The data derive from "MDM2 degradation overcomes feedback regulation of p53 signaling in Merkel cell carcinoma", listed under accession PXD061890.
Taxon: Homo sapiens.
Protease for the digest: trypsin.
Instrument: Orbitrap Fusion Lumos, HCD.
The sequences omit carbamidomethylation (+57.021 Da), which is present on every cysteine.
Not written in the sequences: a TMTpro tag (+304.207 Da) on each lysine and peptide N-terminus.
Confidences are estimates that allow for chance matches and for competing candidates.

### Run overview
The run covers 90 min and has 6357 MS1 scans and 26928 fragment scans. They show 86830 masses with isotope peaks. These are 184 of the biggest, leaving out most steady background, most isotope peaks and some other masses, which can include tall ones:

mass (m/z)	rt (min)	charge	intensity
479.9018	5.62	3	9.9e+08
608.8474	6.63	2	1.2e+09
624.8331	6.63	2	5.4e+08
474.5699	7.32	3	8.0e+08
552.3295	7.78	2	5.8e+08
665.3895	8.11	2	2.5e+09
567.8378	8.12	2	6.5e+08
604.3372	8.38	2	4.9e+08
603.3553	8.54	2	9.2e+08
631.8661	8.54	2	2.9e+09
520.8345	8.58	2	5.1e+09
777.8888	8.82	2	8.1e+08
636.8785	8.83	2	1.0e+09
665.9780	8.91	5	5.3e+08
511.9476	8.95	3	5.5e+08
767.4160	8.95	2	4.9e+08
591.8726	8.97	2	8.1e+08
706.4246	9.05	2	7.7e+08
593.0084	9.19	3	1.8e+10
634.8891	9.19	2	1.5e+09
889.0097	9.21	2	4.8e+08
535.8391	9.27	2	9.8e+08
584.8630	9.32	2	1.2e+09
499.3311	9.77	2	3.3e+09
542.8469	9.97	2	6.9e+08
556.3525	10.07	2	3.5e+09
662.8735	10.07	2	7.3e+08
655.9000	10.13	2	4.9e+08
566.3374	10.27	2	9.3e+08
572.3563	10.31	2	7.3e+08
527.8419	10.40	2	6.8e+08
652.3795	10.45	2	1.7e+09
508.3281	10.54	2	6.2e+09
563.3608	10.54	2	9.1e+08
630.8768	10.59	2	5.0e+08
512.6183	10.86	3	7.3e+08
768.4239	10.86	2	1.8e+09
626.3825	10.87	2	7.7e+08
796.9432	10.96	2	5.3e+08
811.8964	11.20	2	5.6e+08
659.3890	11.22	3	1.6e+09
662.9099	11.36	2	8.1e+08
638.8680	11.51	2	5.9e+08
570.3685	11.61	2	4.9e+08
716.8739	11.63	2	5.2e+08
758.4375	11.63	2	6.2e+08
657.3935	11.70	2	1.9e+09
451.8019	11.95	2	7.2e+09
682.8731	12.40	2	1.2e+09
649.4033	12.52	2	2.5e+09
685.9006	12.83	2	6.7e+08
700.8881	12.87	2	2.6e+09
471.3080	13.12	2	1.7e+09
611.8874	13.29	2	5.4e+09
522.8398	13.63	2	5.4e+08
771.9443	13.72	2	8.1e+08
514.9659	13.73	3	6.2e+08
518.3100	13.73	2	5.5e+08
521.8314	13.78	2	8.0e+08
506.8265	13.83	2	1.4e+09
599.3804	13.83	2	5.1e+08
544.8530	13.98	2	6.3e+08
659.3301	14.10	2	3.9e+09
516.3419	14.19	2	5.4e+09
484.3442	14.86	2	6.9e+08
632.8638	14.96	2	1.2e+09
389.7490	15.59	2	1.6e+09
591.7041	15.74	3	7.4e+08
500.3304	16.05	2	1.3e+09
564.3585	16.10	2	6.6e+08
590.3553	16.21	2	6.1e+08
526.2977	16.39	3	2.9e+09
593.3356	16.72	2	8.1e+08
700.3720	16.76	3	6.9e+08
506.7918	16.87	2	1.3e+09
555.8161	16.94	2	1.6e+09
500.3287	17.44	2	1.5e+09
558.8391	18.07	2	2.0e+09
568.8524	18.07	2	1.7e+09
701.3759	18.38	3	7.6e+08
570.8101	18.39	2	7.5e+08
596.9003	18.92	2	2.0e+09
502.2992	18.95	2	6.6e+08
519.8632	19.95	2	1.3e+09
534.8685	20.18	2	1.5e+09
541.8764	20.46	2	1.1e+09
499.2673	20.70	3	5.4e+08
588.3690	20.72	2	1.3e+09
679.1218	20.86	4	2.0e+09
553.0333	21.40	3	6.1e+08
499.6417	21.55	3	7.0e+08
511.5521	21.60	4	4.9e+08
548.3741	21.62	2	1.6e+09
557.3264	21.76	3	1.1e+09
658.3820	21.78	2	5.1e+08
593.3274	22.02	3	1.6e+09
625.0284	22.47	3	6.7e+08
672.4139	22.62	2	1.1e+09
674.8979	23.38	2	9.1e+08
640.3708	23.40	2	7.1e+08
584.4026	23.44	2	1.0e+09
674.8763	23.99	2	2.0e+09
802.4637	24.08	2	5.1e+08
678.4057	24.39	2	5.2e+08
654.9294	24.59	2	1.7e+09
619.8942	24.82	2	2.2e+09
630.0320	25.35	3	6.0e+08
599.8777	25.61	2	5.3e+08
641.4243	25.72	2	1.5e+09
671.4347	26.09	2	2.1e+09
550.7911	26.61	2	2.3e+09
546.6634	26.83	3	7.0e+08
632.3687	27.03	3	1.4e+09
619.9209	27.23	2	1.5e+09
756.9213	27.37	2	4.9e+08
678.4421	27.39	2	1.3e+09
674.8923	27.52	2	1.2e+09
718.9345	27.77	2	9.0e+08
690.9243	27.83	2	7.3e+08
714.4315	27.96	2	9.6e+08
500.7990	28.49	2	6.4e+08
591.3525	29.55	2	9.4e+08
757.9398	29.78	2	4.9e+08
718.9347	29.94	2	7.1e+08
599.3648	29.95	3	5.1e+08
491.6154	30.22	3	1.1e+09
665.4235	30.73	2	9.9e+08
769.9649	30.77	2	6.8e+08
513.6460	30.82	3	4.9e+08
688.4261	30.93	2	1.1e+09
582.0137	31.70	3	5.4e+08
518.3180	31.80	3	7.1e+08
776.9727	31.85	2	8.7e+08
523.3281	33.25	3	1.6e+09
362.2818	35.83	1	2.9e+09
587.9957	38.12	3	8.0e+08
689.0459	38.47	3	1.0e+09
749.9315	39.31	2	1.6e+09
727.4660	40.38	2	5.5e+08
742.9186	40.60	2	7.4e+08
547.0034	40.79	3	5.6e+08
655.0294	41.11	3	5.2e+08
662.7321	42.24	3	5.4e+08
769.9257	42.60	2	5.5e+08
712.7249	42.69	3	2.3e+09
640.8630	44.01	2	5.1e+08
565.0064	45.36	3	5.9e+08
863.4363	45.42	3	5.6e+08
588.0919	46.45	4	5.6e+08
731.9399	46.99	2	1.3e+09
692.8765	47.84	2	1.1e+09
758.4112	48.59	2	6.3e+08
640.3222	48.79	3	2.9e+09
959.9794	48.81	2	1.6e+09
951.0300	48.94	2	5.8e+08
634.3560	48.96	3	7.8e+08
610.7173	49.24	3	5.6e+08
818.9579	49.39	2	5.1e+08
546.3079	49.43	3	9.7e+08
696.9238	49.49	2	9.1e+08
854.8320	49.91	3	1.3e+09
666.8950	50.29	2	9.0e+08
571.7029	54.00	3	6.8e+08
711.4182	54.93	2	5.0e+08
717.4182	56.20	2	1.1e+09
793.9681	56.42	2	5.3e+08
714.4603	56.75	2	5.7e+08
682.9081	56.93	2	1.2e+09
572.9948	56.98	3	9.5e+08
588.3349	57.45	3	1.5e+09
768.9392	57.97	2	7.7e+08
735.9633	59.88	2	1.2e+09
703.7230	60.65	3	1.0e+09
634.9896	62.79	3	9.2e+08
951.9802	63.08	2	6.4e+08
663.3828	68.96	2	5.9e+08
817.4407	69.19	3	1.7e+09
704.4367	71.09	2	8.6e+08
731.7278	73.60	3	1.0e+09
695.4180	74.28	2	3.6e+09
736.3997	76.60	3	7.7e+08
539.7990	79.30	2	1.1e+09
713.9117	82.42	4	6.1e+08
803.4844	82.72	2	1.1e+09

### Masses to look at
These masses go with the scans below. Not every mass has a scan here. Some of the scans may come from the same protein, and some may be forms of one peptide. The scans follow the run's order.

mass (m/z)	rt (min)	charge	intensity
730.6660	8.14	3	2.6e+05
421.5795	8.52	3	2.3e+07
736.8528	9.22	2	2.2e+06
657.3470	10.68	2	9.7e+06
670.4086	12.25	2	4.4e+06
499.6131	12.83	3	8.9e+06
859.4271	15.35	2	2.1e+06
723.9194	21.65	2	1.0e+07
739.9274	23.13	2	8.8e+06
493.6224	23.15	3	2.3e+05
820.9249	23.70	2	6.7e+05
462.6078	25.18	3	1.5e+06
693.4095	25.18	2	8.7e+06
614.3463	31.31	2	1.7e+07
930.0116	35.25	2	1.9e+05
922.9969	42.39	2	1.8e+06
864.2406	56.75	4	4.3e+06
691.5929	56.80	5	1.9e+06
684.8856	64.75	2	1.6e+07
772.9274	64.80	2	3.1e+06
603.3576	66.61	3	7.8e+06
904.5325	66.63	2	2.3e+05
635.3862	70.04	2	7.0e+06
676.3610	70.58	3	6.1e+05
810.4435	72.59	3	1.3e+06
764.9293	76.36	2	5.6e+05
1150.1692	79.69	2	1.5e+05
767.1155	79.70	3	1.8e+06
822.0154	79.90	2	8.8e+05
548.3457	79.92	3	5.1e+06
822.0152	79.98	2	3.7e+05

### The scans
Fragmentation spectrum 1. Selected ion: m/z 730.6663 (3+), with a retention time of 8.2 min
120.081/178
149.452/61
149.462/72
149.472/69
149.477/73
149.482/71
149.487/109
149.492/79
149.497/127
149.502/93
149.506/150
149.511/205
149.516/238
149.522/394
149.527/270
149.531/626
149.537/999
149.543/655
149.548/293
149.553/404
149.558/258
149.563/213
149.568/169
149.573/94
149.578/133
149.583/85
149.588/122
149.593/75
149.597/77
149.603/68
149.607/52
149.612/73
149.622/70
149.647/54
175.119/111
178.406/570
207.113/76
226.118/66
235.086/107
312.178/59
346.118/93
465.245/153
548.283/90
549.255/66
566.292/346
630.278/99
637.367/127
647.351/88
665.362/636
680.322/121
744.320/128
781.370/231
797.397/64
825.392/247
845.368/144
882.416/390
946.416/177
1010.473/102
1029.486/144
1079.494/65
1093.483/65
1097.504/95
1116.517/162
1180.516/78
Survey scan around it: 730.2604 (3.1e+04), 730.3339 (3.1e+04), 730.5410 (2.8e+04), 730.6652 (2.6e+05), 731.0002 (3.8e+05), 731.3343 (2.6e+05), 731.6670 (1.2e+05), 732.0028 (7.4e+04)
Potential peptides:
1) CTVCGQSFTTNGNM(+15.99)HR 99%
Labelled peaks:
120.081  imm F
175.119  y1
312.178  y2
346.118  int. CGQ
465.245  b1
548.283  b2-H2O
566.292  b2
630.278  y5
637.367  a3
647.351  b3-H2O
665.362  b3
680.322  y6-CH4SO
744.320  y6
781.370  y7-CH4SO
797.397  a4
825.392  b4
845.368  y7
882.416  b5
946.416  y8
1010.473  b6
1029.486  y9-CH4SO
1079.494  b7-H2O
1093.483  y9
1097.504  b7
1116.517  y10-CH4SO
1180.516  y10

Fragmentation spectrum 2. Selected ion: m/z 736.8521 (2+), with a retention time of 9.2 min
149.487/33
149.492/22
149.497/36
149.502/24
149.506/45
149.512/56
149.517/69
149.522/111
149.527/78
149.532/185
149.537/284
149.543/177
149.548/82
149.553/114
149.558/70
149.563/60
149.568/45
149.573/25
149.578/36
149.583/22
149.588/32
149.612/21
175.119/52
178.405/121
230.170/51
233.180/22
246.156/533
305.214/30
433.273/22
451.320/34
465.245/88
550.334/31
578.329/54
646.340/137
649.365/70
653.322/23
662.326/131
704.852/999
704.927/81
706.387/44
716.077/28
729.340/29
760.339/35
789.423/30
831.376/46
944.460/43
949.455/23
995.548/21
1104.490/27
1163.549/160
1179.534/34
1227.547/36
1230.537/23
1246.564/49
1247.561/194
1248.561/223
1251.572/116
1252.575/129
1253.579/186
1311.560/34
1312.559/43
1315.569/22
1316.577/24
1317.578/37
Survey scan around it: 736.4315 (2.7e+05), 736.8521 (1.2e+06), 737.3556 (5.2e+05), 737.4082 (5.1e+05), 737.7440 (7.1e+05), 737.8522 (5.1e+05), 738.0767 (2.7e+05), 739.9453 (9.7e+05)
Potential peptides:
1) CIAGM(+15.99)CVDAR 99%
Labelled peaks:
175.119  y1
246.156  y2
305.214  cleaved tag
465.245  b1
550.334  a2
578.329  b2
649.365  b3
704.852  prec-CH4SO 2+
706.387  b4
760.339  y7-CH4SO
789.423  b5-CH4SO
831.376  y8-CH4SO
944.460  y9-CH4SO
949.455  b6-CH4SO
1163.549  b8-CH4SO
1227.547  b8

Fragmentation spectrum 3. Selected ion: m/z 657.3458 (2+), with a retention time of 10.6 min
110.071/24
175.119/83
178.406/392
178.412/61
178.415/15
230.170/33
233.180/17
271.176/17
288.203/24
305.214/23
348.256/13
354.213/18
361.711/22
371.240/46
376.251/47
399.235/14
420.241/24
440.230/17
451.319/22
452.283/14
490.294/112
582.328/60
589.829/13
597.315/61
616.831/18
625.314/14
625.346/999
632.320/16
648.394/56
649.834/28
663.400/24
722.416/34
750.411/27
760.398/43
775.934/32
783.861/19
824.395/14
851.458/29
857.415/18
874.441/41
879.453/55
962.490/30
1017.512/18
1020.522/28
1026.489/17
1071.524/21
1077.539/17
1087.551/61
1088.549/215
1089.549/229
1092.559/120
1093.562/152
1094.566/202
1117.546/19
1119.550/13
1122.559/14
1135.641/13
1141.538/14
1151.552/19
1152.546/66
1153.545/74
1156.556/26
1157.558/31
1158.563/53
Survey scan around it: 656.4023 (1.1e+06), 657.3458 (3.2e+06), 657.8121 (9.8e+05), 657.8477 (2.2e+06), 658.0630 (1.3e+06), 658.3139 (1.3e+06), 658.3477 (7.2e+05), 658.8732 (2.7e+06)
Potential peptides:
1) ANPYEM(+15.99)IR 90%
Labelled peaks:
175.119  y1
271.176  y2-NH3
288.203  y2
305.214  cleaved tag
348.256  a1
371.240  y3-CH4SO
376.251  b1
490.294  b2
625.346  prec-CH4SO 2+
722.416  a4
750.411  b4
760.398  y6-CH4SO
824.395  y6
851.458  a5
874.441  y7-CH4SO
879.453  b5
962.490  b6-CH4SO
1026.489  b6

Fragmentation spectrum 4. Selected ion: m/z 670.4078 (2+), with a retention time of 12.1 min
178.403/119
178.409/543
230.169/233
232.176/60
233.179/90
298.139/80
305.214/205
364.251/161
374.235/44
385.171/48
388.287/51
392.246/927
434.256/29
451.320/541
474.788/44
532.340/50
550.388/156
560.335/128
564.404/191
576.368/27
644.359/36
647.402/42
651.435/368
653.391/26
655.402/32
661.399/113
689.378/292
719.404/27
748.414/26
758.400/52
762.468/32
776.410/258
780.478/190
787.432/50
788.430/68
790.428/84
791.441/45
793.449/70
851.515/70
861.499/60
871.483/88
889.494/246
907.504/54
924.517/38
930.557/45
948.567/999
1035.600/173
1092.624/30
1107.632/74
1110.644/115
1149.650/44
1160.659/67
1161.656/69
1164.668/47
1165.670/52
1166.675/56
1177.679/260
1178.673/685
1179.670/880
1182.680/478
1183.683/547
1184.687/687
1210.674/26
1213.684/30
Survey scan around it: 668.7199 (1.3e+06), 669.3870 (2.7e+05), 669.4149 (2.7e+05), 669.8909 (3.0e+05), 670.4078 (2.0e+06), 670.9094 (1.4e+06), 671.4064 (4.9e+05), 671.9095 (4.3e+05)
Potential peptides:
1) SPAESIK 99%
Labelled peaks:
298.139  int. PAE
305.214  cleaved tag
364.251  a1
385.171  int. PAES
392.246  b1
451.320  y1
474.788  y6 2+
532.340  a3
560.335  b3
564.404  y2
651.435  y3
661.399  prec-H2O 2+
689.378  b4
748.414  a5
758.400  b5-H2O
762.468  y4-H2O
776.410  b5
780.478  y4
851.515  y5
861.499  a6
871.483  b6-H2O
889.494  b6
930.557  y6-H2O
948.567  y6

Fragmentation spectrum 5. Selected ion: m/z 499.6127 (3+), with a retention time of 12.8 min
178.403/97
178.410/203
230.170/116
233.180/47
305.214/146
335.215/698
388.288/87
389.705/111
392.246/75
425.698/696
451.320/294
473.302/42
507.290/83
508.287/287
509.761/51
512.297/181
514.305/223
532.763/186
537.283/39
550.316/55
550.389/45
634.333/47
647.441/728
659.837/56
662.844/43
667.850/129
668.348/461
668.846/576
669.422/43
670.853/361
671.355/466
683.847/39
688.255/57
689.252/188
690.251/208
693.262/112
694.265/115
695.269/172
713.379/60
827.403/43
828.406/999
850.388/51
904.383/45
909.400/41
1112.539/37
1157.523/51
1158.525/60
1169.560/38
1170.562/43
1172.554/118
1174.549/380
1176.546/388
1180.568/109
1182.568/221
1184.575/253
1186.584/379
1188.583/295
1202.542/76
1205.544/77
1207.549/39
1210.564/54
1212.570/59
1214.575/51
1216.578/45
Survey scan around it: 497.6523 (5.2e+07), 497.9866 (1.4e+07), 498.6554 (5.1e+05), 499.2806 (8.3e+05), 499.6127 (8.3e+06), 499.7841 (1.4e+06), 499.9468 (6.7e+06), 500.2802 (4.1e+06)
Potential peptides:
1) STGYDPVK with a sodium ion in place of a proton (+21.982 Da); the site is not settled 40%
Labelled peaks:
305.214  cleaved tag
392.246  b1
451.320  y1
550.316  b3
550.389  y2
647.441  y3
713.379  b4
850.388  b5

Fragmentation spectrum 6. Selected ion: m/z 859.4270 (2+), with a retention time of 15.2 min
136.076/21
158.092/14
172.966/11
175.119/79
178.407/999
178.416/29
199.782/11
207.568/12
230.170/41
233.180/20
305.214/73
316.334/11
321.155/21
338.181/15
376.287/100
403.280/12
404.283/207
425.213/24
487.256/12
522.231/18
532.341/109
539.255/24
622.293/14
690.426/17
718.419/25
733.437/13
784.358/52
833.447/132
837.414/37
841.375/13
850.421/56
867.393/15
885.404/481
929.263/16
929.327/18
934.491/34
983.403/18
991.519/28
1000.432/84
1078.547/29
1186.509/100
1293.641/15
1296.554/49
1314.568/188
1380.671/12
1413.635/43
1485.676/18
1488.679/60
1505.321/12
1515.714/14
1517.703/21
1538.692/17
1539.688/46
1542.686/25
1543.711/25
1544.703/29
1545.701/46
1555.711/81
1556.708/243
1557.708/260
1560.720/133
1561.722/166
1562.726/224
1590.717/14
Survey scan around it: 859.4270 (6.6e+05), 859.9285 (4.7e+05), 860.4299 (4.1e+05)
Potential peptides:
1) VQWDTGSTNSYR 99%
Labelled peaks:
136.076  imm Y
158.092  y1-NH3
175.119  y1
305.214  cleaved tag
321.155  y2-NH3
338.181  y2
376.287  a1
404.283  b1
425.213  y3
522.231  y4-NH3
532.341  b2
539.255  y4
622.293  y5-H2O
690.426  a3
718.419  b3
784.358  y7
833.447  b4
850.421  prec-H2O 2+
867.393  y8-H2O
885.404  y8
934.491  b5
983.403  y9-NH3
991.519  b6
1000.432  y9
1078.547  b7
1186.509  y10
1293.641  b9
1296.554  y11-H2O
1314.568  y11
1380.671  b10

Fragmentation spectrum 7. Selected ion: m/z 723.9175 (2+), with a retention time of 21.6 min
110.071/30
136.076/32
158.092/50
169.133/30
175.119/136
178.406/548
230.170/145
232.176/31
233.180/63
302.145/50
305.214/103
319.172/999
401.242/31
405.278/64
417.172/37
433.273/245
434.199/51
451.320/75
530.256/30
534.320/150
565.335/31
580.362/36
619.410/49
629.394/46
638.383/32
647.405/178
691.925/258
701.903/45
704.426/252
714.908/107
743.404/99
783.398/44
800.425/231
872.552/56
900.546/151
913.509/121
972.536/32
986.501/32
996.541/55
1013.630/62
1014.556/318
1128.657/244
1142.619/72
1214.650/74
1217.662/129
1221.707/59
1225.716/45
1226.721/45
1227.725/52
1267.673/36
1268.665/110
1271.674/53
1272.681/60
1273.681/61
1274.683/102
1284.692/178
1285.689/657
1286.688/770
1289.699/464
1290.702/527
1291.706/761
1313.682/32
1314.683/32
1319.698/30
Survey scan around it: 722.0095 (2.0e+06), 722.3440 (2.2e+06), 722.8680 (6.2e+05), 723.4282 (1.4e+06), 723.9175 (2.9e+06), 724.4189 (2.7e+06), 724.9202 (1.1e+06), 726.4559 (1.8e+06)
Potential peptides:
1) QTLGPVLDSGR 99%
Labelled peaks:
158.092  y1-NH3
175.119  y1
302.145  y3-NH3
305.214  cleaved tag
319.172  y3
405.278  a1
417.172  y4-NH3
433.273  b1
434.199  y4
530.256  y5-NH3
534.320  b2
619.410  a3
629.394  b3-H2O
647.405  b3
704.426  b4
714.908  prec-H2O 2+
743.404  y7
783.398  y8-NH3
800.425  y8
872.552  a6
900.546  b6
913.509  y9
996.541  y10-H2O
1013.630  b7
1014.556  y10
1128.657  b8

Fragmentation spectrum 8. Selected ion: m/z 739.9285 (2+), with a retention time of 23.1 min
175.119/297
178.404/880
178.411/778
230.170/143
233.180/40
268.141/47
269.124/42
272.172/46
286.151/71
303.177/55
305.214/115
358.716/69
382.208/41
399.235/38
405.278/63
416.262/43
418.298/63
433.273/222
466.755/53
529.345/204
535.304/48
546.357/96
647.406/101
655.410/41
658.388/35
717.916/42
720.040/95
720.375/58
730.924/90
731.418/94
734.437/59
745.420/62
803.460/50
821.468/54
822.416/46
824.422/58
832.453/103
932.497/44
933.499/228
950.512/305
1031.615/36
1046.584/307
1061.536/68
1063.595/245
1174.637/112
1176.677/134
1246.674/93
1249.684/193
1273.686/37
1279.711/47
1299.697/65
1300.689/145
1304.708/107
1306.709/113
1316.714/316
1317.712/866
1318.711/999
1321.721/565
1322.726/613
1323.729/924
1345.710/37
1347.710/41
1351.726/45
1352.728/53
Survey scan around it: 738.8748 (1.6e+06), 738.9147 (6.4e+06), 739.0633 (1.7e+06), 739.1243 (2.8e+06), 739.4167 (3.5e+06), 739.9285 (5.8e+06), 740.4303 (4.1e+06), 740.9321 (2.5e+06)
Potential peptides:
1) QLTSSELLQR 99%
Labelled peaks:
175.119  y1
286.151  y2-NH3
303.177  y2
305.214  cleaved tag
399.235  y3-NH3
405.278  a1
416.262  y3
433.273  b1
529.345  y4
546.357  b2
647.406  b3
658.388  y5
730.924  prec-H2O 2+
731.418  prec-NH3 2+
734.437  b4
745.420  y6
803.460  b5-H2O
821.468  b5
832.453  y7
932.497  b6-H2O
933.499  y8
950.512  b6
1046.584  y9
1063.595  b7
1176.677  b8

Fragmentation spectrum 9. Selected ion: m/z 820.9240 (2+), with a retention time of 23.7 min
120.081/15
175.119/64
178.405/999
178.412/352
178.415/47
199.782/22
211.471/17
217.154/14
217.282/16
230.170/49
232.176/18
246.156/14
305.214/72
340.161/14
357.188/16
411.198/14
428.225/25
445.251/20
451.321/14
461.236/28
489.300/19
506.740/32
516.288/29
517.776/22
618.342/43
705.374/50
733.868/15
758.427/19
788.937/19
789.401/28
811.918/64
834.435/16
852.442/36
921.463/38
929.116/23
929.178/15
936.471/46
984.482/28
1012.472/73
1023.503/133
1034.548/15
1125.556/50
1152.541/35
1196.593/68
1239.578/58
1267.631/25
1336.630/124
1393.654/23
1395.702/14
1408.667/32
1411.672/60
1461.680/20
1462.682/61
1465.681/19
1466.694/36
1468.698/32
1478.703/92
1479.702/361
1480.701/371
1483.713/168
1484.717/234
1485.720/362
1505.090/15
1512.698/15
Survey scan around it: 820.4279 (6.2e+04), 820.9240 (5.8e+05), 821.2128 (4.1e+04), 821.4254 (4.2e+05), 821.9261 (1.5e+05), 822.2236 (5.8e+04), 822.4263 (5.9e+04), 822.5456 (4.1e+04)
Potential peptides:
1) PSESFCLAAQAR 99%
Labelled peaks:
120.081  imm F
175.119  y1
246.156  y2
305.214  cleaved tag
357.188  y3-NH3
428.225  y4-NH3
445.251  y4
489.300  b2
516.288  y5
618.342  b3
705.374  b4
789.401  y7
811.918  prec-H2O 2+
834.435  b5-H2O
852.442  b5
936.471  y8
984.482  a6
1012.472  b6
1023.503  y9
1125.556  b7
1152.541  y10
1196.593  b8
1239.578  y11
1267.631  b9

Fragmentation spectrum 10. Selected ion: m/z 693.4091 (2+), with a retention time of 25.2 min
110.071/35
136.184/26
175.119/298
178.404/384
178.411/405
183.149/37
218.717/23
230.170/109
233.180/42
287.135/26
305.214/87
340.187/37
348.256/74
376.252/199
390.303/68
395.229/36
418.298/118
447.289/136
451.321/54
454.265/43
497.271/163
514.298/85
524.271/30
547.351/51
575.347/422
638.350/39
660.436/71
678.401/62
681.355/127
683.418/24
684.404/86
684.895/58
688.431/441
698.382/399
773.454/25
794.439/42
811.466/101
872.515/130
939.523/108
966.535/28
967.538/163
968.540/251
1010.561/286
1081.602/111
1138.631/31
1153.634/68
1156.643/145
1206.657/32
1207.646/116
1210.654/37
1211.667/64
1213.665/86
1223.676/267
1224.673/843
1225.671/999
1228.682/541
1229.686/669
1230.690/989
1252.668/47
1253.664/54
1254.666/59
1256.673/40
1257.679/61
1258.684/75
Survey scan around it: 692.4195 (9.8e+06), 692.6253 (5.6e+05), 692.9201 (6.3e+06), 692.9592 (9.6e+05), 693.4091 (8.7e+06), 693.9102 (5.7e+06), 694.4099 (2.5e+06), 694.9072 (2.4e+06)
Potential peptides:
1) AAQIPSPLER 99%
Labelled peaks:
175.119  y1
287.135  y2-NH3
305.214  cleaved tag
340.187  int. PLE
348.256  a1
376.252  b1
395.229  int. IPSP
447.289  b2
497.271  y4-NH3
514.298  y4
524.271  int. PSPLE
547.351  a3
575.347  b3
660.436  a4
681.355  y6-NH3
684.404  prec-H2O 2+
684.895  prec-NH3 2+
688.431  b4
698.382  y6
794.439  y7-NH3
811.466  y7
872.515  b6
939.523  y8
1010.561  y9

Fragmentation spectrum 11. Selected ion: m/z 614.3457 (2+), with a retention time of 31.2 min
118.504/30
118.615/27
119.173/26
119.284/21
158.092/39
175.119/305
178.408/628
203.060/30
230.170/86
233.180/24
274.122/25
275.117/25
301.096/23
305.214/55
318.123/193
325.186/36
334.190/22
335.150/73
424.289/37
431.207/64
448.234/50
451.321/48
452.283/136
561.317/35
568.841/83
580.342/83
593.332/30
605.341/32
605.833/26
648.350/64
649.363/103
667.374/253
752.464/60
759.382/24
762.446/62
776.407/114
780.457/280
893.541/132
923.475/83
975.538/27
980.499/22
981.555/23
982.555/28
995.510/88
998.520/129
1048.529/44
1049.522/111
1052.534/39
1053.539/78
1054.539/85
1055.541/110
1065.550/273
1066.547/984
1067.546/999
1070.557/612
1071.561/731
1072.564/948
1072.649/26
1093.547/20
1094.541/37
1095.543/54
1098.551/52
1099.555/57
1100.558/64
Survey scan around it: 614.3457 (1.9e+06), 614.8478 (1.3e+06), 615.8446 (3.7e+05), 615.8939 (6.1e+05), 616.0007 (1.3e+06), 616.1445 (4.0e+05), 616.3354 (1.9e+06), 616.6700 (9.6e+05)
Potential peptides:
1) FQSIICR 99%
Labelled peaks:
158.092  y1-NH3
175.119  y1
305.214  cleaved tag
318.123  y2-NH3
335.150  y2
424.289  a1
431.207  y3-NH3
448.234  y3
452.283  b1
561.317  y4
580.342  b2
605.341  prec-H2O 2+
605.833  prec-NH3 2+
648.350  y5
649.363  b3-H2O
667.374  b3
752.464  a4
759.382  y6-NH3
762.446  b4-H2O
776.407  y6
780.457  b4
893.541  b5

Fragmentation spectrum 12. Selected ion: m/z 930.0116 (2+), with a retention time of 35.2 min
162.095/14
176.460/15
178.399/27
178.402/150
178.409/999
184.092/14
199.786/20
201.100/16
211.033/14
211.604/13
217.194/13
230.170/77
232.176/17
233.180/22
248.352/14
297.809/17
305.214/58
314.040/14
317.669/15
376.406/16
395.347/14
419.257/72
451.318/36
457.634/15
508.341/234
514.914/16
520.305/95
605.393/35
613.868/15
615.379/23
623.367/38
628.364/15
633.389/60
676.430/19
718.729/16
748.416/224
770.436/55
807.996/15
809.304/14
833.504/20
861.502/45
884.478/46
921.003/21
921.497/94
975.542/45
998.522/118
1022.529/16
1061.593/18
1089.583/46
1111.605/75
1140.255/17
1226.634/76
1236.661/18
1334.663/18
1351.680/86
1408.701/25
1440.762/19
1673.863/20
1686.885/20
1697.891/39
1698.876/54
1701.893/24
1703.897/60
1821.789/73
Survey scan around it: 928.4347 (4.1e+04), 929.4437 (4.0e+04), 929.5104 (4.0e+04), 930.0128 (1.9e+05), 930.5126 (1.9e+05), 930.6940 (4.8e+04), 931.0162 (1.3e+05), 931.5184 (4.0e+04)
Potential peptides:
1) NTIDINNFDGK 99%
Labelled peaks:
305.214  cleaved tag
419.257  b1
451.318  y1
508.341  y2
520.305  b2
605.393  a3
615.379  b3-H2O
623.367  y3
633.389  b3
748.416  b4
770.436  y4
833.504  a5
861.502  b5
884.478  y5
921.003  prec-H2O 2+
921.497  prec-NH3 2+
975.542  b6
998.522  y6
1061.593  a7
1089.583  b7
1111.605  y7
1226.634  y8
1236.661  b8
1334.663  b9-NH3
1351.680  b9
1408.701  b10
1440.762  y10

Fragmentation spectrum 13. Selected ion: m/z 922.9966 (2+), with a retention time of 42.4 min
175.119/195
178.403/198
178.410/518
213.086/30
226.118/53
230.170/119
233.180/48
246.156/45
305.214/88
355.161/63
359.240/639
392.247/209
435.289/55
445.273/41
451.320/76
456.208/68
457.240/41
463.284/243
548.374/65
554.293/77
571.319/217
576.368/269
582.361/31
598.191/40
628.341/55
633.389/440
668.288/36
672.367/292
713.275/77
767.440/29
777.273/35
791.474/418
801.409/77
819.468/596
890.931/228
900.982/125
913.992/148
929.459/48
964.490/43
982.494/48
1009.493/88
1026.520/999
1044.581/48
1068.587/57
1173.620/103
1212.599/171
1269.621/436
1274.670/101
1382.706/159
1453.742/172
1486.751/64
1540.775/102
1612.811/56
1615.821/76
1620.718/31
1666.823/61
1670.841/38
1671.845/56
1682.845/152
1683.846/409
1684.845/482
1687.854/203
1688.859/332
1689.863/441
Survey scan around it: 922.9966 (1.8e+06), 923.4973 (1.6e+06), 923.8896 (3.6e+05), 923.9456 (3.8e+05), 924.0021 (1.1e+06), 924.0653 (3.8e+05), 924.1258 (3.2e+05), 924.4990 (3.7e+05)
Potential peptides:
1) SALGWPQETPDLAR 99%
Labelled peaks:
175.119  y1
213.086  int. PD
226.118  int. PQ
246.156  y2
305.214  cleaved tag
355.161  int. PQE
359.240  y3
392.247  b1
435.289  a2
445.273  b2-H2O
456.208  int. PQET
457.240  y4-NH3
463.284  b2
548.374  a3
554.293  y5-NH3
571.319  y5
576.368  b3
633.389  b4
668.288  int. PQETPD
672.367  y6
791.474  a5
801.409  y7
819.468  b5
913.992  prec-H2O 2+
929.459  y8
1009.493  y9-NH3
1026.520  y9
1044.581  b7
1173.620  b8
1212.599  y10
1269.621  y11
1274.670  b9
1382.706  y12
1453.742  y13
1486.751  b11

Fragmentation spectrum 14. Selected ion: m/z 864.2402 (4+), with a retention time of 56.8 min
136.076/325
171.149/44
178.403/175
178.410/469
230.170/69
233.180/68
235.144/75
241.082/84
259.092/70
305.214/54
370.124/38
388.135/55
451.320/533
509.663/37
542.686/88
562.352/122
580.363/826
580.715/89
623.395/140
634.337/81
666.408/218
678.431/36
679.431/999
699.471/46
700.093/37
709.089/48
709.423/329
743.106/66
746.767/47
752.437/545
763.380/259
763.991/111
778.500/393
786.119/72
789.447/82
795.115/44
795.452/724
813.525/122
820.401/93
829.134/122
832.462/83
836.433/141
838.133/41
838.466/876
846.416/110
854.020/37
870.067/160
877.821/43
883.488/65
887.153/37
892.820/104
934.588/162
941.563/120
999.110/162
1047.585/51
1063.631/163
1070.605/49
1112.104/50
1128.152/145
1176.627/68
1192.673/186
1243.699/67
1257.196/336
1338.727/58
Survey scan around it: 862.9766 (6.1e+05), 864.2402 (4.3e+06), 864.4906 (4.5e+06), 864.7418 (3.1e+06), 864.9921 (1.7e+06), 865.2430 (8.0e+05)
Potential peptides:
1) KKVEEVLEEEEEEYVVEK 99%
Labelled peaks:
136.076  imm Y
241.082  int. EE-H2O
259.092  int. EE
305.214  cleaved tag
370.124  int. EEE-H2O
388.135  int. EEE
451.320  y1
509.663  b5 3+
542.686  b6 3+
562.352  y2-H2O
580.363  y2
623.395  b8 3+
666.408  b9 3+
679.431  y3
699.471  b4 2+
709.423  b10 3+
752.437  b11 3+
763.991  b5 2+
778.500  y4
795.452  b12 3+
813.525  b6 2+
838.466  b13 3+
870.067  b7 2+
892.820  b14 3+
934.588  b8 2+
941.563  y5
999.110  b9 2+
1063.631  b10 2+
1070.605  y6
1128.152  b11 2+
1192.673  b12 2+
1257.196  b13 2+
1338.727  b14 2+

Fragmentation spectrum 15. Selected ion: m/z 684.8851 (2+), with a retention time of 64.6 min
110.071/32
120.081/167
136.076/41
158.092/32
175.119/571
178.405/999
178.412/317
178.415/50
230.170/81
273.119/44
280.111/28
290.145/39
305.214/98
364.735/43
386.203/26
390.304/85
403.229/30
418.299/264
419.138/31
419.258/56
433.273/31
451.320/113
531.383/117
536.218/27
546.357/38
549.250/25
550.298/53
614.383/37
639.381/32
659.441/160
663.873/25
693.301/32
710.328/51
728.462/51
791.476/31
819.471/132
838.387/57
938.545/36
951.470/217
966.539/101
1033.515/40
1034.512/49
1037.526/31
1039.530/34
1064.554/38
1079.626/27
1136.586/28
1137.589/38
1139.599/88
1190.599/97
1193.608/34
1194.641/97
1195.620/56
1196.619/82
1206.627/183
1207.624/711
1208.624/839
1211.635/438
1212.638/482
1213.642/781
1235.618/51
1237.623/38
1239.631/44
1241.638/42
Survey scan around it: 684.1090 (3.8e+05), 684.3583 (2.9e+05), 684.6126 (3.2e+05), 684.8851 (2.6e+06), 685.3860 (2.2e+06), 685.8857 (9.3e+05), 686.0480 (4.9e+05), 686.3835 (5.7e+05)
Potential peptides:
1) ILQCFLDR 99%
Labelled peaks:
120.081  imm F
158.092  y1-NH3
175.119  y1
273.119  y2-NH3
290.145  y2
305.214  cleaved tag
386.203  y3-NH3
390.304  a1
403.229  y3
418.299  b1
531.383  b2
536.218  int. CFLD
549.250  int. LQCF
550.298  y4
659.441  b3
693.301  y5-NH3
710.328  y5
791.476  a4
819.471  b4
838.387  y6
938.545  a5
951.470  y7
966.539  b5
1079.626  b6
1194.641  b7

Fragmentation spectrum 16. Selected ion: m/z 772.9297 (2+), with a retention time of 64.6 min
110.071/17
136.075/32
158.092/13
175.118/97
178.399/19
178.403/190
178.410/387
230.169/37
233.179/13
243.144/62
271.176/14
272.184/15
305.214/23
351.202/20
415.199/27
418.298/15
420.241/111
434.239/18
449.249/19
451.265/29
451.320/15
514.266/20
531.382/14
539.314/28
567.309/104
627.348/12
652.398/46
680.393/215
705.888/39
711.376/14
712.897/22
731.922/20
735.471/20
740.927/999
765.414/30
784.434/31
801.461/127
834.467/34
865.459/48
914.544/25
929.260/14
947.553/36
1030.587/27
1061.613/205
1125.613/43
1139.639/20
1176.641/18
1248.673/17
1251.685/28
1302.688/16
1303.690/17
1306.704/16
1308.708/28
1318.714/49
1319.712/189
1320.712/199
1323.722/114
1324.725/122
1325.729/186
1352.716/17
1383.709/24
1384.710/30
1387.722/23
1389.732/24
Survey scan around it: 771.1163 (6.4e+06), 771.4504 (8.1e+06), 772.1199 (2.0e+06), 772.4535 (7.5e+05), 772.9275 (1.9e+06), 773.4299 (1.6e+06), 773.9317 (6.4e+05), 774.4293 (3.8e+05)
Potential peptides:
1) DFIPGLM(+15.99)YIR 99%
Labelled peaks:
136.075  imm Y
158.092  y1-NH3
175.118  y1
271.176  y2-NH3
305.214  cleaved tag
415.199  int. PGLM(+15.99)
420.241  b1
434.239  y3-NH3
451.265  y3
539.314  a2
567.309  b2
652.398  a3
680.393  b3
740.927  prec-CH4SO 2+
801.461  y7-CH4SO
834.467  b5
865.459  y7
914.544  y8-CH4SO
947.553  b6
1030.587  b7-CH4SO
1061.613  y9-CH4SO
1125.613  y9
1352.716  b9-H2O

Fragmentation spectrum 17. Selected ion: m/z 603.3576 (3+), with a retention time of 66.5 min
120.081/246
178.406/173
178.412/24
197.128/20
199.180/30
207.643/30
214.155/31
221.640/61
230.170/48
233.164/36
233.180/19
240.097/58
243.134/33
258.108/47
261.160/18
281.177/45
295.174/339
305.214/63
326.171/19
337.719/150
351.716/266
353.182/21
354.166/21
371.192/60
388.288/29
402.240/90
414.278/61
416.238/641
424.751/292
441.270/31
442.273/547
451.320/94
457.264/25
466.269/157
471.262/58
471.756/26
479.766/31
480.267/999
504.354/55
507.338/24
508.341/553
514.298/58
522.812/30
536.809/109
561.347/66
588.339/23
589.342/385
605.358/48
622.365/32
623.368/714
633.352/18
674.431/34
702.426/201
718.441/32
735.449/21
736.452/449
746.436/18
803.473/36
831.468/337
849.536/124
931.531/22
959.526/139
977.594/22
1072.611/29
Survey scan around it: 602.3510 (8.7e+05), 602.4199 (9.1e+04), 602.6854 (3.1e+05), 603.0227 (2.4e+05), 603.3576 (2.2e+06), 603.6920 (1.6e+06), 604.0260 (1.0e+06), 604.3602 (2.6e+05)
Potential peptides:
1) HFLEQLLDGK 99%
Labelled peaks:
120.081  imm F
221.640  b1 2+
233.164  int. FL-CO
240.097  int. EQ-H2O
243.134  int. LE
258.108  int. EQ
261.160  int. FL
295.174  b2 2+
305.214  cleaved tag
351.716  b3 2+
353.182  int. LEQ-H2O
371.192  int. LEQ
414.278  a1
416.238  b4 2+
442.273  b1
451.320  y1
471.262  b5-H2O 2+
471.756  b5-NH3 2+
480.267  b5 2+
508.341  y2
536.809  b6 2+
561.347  a2
589.342  b2
605.358  y3-H2O
623.368  y3
674.431  a3
702.426  b3
718.441  y4-H2O
736.452  y4
803.473  a4
831.468  b4
849.536  y5
931.531  a5
959.526  b5
977.594  y6
1072.611  b6

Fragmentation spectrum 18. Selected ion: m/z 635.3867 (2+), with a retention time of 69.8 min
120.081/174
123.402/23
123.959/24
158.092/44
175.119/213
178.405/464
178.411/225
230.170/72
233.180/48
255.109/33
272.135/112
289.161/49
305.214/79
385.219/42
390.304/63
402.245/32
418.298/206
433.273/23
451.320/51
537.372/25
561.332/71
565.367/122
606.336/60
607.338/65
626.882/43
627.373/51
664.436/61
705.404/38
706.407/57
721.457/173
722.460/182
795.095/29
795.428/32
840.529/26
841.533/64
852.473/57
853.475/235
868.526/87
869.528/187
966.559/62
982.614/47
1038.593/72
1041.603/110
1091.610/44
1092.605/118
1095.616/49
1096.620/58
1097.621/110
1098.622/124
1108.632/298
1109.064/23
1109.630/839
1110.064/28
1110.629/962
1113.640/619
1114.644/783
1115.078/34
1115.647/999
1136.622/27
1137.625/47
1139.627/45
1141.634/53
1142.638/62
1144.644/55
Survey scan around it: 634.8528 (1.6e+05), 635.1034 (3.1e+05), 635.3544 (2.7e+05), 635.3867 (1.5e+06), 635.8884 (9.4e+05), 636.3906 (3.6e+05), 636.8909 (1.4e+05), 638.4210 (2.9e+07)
Potential peptides:
1) LFVGFLNR 99%
Labelled peaks:
120.081  imm F
158.092  y1-NH3
175.119  y1
272.135  y2-NH3
289.161  y2
305.214  cleaved tag
385.219  y3-NH3
390.304  a1
402.245  y3
418.298  b1
537.372  a2
565.367  b2
606.336  y5
664.436  b3
705.404  y6
721.457  b4
840.529  a5
852.473  y7
868.526  b5

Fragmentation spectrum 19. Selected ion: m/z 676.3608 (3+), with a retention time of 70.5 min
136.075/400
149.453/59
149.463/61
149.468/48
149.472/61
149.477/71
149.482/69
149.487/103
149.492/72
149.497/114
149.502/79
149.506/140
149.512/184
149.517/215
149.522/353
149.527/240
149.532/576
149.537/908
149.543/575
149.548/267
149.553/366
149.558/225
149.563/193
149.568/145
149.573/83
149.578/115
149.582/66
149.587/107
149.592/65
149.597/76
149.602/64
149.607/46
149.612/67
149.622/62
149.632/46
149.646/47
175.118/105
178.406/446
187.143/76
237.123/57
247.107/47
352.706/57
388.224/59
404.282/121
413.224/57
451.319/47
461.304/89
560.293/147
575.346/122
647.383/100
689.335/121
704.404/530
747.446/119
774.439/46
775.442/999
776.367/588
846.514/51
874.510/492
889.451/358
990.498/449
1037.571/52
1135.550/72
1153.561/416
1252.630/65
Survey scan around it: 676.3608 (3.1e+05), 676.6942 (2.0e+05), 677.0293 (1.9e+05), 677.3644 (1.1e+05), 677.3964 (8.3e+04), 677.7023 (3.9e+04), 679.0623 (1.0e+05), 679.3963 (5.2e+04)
Potential peptides:
1) VGWGAVYTLSEFTHR 99%
Labelled peaks:
136.075  imm Y
175.118  y1
404.282  b1
413.224  y3
461.304  b2
560.293  y4
647.383  b3
689.335  y5
704.404  b4
747.446  a5
775.442  b5
776.367  y6
846.514  a6
874.510  b6
889.451  y7
990.498  y8
1037.571  b7
1135.550  y9-H2O
1153.561  y9
1252.630  y10

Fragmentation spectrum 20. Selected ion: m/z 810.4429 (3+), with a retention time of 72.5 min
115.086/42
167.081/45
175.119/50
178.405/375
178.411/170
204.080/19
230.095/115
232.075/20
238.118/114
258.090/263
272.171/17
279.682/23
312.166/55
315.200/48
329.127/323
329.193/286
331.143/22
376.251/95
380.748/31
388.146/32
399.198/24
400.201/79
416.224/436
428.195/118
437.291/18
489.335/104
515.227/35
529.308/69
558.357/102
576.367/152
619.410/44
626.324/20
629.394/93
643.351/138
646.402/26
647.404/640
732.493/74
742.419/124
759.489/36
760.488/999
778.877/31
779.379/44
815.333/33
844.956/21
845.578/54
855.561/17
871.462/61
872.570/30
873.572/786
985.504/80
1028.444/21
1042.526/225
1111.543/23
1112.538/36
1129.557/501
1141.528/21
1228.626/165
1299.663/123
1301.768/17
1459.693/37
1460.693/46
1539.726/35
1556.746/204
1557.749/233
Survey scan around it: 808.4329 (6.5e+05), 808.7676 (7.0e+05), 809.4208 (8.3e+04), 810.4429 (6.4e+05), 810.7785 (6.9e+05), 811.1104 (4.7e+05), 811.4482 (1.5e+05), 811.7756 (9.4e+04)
Potential peptides:
1) ALSALLPCAVSGNEVNISPGR 99%
Labelled peaks:
175.119  y1
204.080  int. CA-CO
230.095  int. PC-CO
232.075  int. CA
258.090  int. PC
312.166  y3-NH3
329.127  int. PCA
329.193  y3
331.143  int. CAV
376.251  b1
388.146  int. SGNE
399.198  y4-NH3
416.224  y4
428.195  int. PCAV
489.335  b2
515.227  int. PCAVS
529.308  y5
558.357  b3-H2O
576.367  b3
619.410  a4
626.324  y6-NH3
629.394  b4-H2O
643.351  y6
647.404  b4
732.493  a5
742.419  y7
760.488  b5
778.877  y15 2+
779.379  y15 2+ iso1
845.578  a6
855.561  b6-H2O
871.462  y8
873.572  b6
985.504  y9
1042.526  y10
1111.543  y11-H2O
1112.538  y11-NH3
1129.557  y11
1228.626  y12
1299.663  y13
1459.693  y14
1460.693  y14 iso1
1539.726  y15-NH3
1556.746  y15
1557.749  y15 iso1

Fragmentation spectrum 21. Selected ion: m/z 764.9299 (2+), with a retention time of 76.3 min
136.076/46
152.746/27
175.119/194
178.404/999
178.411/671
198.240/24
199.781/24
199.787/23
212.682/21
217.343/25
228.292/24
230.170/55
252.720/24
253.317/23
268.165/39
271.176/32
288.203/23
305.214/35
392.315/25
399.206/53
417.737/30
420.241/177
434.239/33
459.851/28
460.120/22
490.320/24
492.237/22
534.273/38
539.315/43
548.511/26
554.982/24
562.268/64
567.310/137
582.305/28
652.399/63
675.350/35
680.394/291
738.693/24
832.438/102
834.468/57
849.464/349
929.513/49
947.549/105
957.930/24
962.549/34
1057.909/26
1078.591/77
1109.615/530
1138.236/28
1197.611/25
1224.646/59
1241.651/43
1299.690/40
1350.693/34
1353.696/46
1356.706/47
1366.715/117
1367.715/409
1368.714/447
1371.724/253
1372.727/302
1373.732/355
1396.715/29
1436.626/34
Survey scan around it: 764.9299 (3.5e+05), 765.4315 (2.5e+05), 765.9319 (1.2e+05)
Against scan 16, this peptide measures about 16.00 Da lighter. Shared peaks include that scan's b1, b2, b3, b5, b6 and y1. Moved by the same mass: that scan's y7 to 849.464, y9 to 1109.615.
Potential peptides:
1) DFIPGLMYIR 99%
Labelled peaks:
136.076  imm Y
175.119  y1
268.165  int. IPG
271.176  y2-NH3
288.203  y2
305.214  cleaved tag
399.206  int. PGLM
420.241  b1
434.239  y3-NH3
539.315  a2
562.268  int. PGLMY
567.310  b2
582.305  y4
652.399  a3
675.350  int. PGLMYI
680.394  b3
832.438  y7-NH3
834.468  b5
849.464  y7
947.549  b6
962.549  y8
1078.591  b7
1109.615  y9
1241.651  b8

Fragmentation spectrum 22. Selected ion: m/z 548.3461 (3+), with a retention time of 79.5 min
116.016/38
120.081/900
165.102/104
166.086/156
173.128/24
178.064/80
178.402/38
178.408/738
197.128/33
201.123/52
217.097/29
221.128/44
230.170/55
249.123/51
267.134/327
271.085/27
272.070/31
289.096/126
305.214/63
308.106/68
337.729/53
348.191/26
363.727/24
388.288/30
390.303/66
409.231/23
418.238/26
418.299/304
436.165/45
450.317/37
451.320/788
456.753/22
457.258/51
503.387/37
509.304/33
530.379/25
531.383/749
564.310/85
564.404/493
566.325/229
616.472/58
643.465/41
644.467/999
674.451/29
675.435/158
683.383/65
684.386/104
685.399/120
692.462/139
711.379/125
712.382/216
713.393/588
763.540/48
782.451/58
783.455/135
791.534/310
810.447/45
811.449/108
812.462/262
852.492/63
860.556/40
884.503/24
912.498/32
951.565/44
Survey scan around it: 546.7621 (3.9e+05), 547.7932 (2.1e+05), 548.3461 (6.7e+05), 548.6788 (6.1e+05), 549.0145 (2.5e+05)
Potential peptides:
1) ILIFCQLK 99%
Labelled peaks:
120.081  imm F
289.096  int. CQ
305.214  cleaved tag
308.106  int. FC
390.303  a1
418.238  y4-NH3 2+
418.299  b1
436.165  int. FCQ
451.320  y1
503.387  a2
531.383  b2
564.404  y2
616.472  a3
644.467  b3
674.451  y3-H2O
675.435  y3-NH3
692.462  y3
763.540  a4
791.534  b4
852.492  y4
951.565  b5

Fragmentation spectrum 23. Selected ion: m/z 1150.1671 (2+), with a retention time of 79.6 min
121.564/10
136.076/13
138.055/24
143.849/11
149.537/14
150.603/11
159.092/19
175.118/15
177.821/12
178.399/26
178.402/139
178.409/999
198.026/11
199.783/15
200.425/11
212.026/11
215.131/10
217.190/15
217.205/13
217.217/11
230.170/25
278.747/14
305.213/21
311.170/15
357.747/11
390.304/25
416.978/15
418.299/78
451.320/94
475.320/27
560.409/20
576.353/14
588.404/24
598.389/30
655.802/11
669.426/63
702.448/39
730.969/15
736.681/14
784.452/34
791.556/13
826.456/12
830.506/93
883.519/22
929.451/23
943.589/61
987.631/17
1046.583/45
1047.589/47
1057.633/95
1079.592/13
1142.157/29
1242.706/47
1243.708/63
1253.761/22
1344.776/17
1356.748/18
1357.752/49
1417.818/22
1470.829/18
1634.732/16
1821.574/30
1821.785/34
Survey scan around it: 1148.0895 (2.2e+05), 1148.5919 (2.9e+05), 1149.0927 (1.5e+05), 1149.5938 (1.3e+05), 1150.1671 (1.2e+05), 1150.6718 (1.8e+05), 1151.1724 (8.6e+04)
Potential peptides:
1) LGINQINPVYVDAFK 99%
Labelled peaks:
136.076  imm Y
305.213  cleaved tag
311.170  int. NPV
390.304  a1
418.299  b1
451.320  y1
475.320  b2
560.409  a3
588.404  b3
598.389  y2
669.426  y3
702.448  b4
784.452  y4
830.506  b5
883.519  y5
943.589  b6
1046.583  y6
1047.589  y6 iso1
1057.633  b7
1242.706  y8
1243.708  y8 iso1
1253.761  b9
1356.748  y9

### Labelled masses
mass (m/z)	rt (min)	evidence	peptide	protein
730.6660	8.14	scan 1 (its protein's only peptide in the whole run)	CTVCGQSFTTNGNM(+15.99)HR	RREB1 (rests on one peptide)
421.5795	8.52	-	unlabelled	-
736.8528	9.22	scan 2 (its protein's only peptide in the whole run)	CIAGM(+15.99)CVDAR	TRIM32 (rests on one peptide)
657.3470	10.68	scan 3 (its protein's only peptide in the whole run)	ANPYEM(+15.99)IR	CMTR1 (rests on one peptide)
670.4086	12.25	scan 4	SPAESIK	VARS2 (or a close relative)
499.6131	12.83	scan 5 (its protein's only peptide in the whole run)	STGYDPVK plus a sodium ion in place of a proton (+21.982 Da), site not determined (only a guess)	UBA2, if the peptide is right (rests on one peptide)
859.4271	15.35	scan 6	VQWDTGSTNSYR	HERC2 (or a close relative)
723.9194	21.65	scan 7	QTLGPVLDSGR	OSBPL3
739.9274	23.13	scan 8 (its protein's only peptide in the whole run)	QLTSSELLQR	PIAS4 (rests on one peptide)
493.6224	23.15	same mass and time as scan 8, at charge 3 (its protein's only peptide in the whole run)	QLTSSELLQR	PIAS4 (rests on one peptide)
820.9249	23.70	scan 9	PSESFCLAAQAR	HERC2
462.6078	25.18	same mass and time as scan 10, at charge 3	AAQIPSPLER	OSBPL3
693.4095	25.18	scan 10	AAQIPSPLER	OSBPL3
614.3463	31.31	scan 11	FQSIICR	HERC2
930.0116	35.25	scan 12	NTIDINNFDGK	BTAF1
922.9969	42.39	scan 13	SALGWPQETPDLAR	VARS2
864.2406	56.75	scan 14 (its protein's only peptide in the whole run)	KKVEEVLEEEEEEYVVEK	CBX1 (rests on one peptide)
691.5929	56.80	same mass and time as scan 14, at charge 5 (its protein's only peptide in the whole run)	KKVEEVLEEEEEEYVVEK	CBX1 (rests on one peptide)
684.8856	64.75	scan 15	ILQCFLDR	ATG4A
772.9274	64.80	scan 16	DFIPGLM(+15.99)YIR	HERC2
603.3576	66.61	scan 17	HFLEQLLDGK	BTAF1
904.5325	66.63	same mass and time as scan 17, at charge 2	HFLEQLLDGK	BTAF1
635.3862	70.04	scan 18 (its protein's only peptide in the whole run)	LFVGFLNR	SMPD4 (rests on one peptide)
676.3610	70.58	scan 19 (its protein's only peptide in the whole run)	VGWGAVYTLSEFTHR	NTAQ1 (rests on one peptide)
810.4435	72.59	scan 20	ALSALLPCAVSGNEVNISPGR	HERC2
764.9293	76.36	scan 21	DFIPGLMYIR	HERC2
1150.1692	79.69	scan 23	LGINQINPVYVDAFK	ATG4A
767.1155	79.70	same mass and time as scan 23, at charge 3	LGINQINPVYVDAFK	ATG4A
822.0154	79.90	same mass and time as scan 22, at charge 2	ILIFCQLK	BTAF1
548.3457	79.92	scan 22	ILIFCQLK	BTAF1
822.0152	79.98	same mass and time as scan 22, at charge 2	ILIFCQLK	BTAF1

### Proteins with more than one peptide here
- Scans 4 and 13: 2 peptides of Valine--tRNA ligase, mitochondrial (VARS2, Q5ST30). These scans cover residues 68-74 and 595-608 of its 1063 residues. 1 of the peptides could also come from a close relative.
- Scans 6, 9, 11, 16, 20 and 21: 5 peptides of E3 ubiquitin-protein ligase HERC2 (HERC2, O95714). These scans cover residues 2-13, 344-350, 907-927, 1906-1917 and 4578-4587 of its 4834 residues. 1 of the peptides could also come from a close relative.
- Scans 7 and 10: 2 peptides of Oxysterol-binding protein-related protein 3 (OSBPL3, Q9H4L5). These scans cover residues 496-506 and 572-581 of its 887 residues.
- Scans 12, 17 and 22: 3 peptides of TATA-binding protein-associated factor 172 (BTAF1, O14981). These scans cover residues 1059-1069, 1242-1251 and 1647-1654 of its 1849 residues.
- Scans 15 and 23: 2 peptides of Cysteine protease ATG4A (ATG4A, Q8WYN0). These scans cover residues 114-121 and 231-245 of its 398 residues.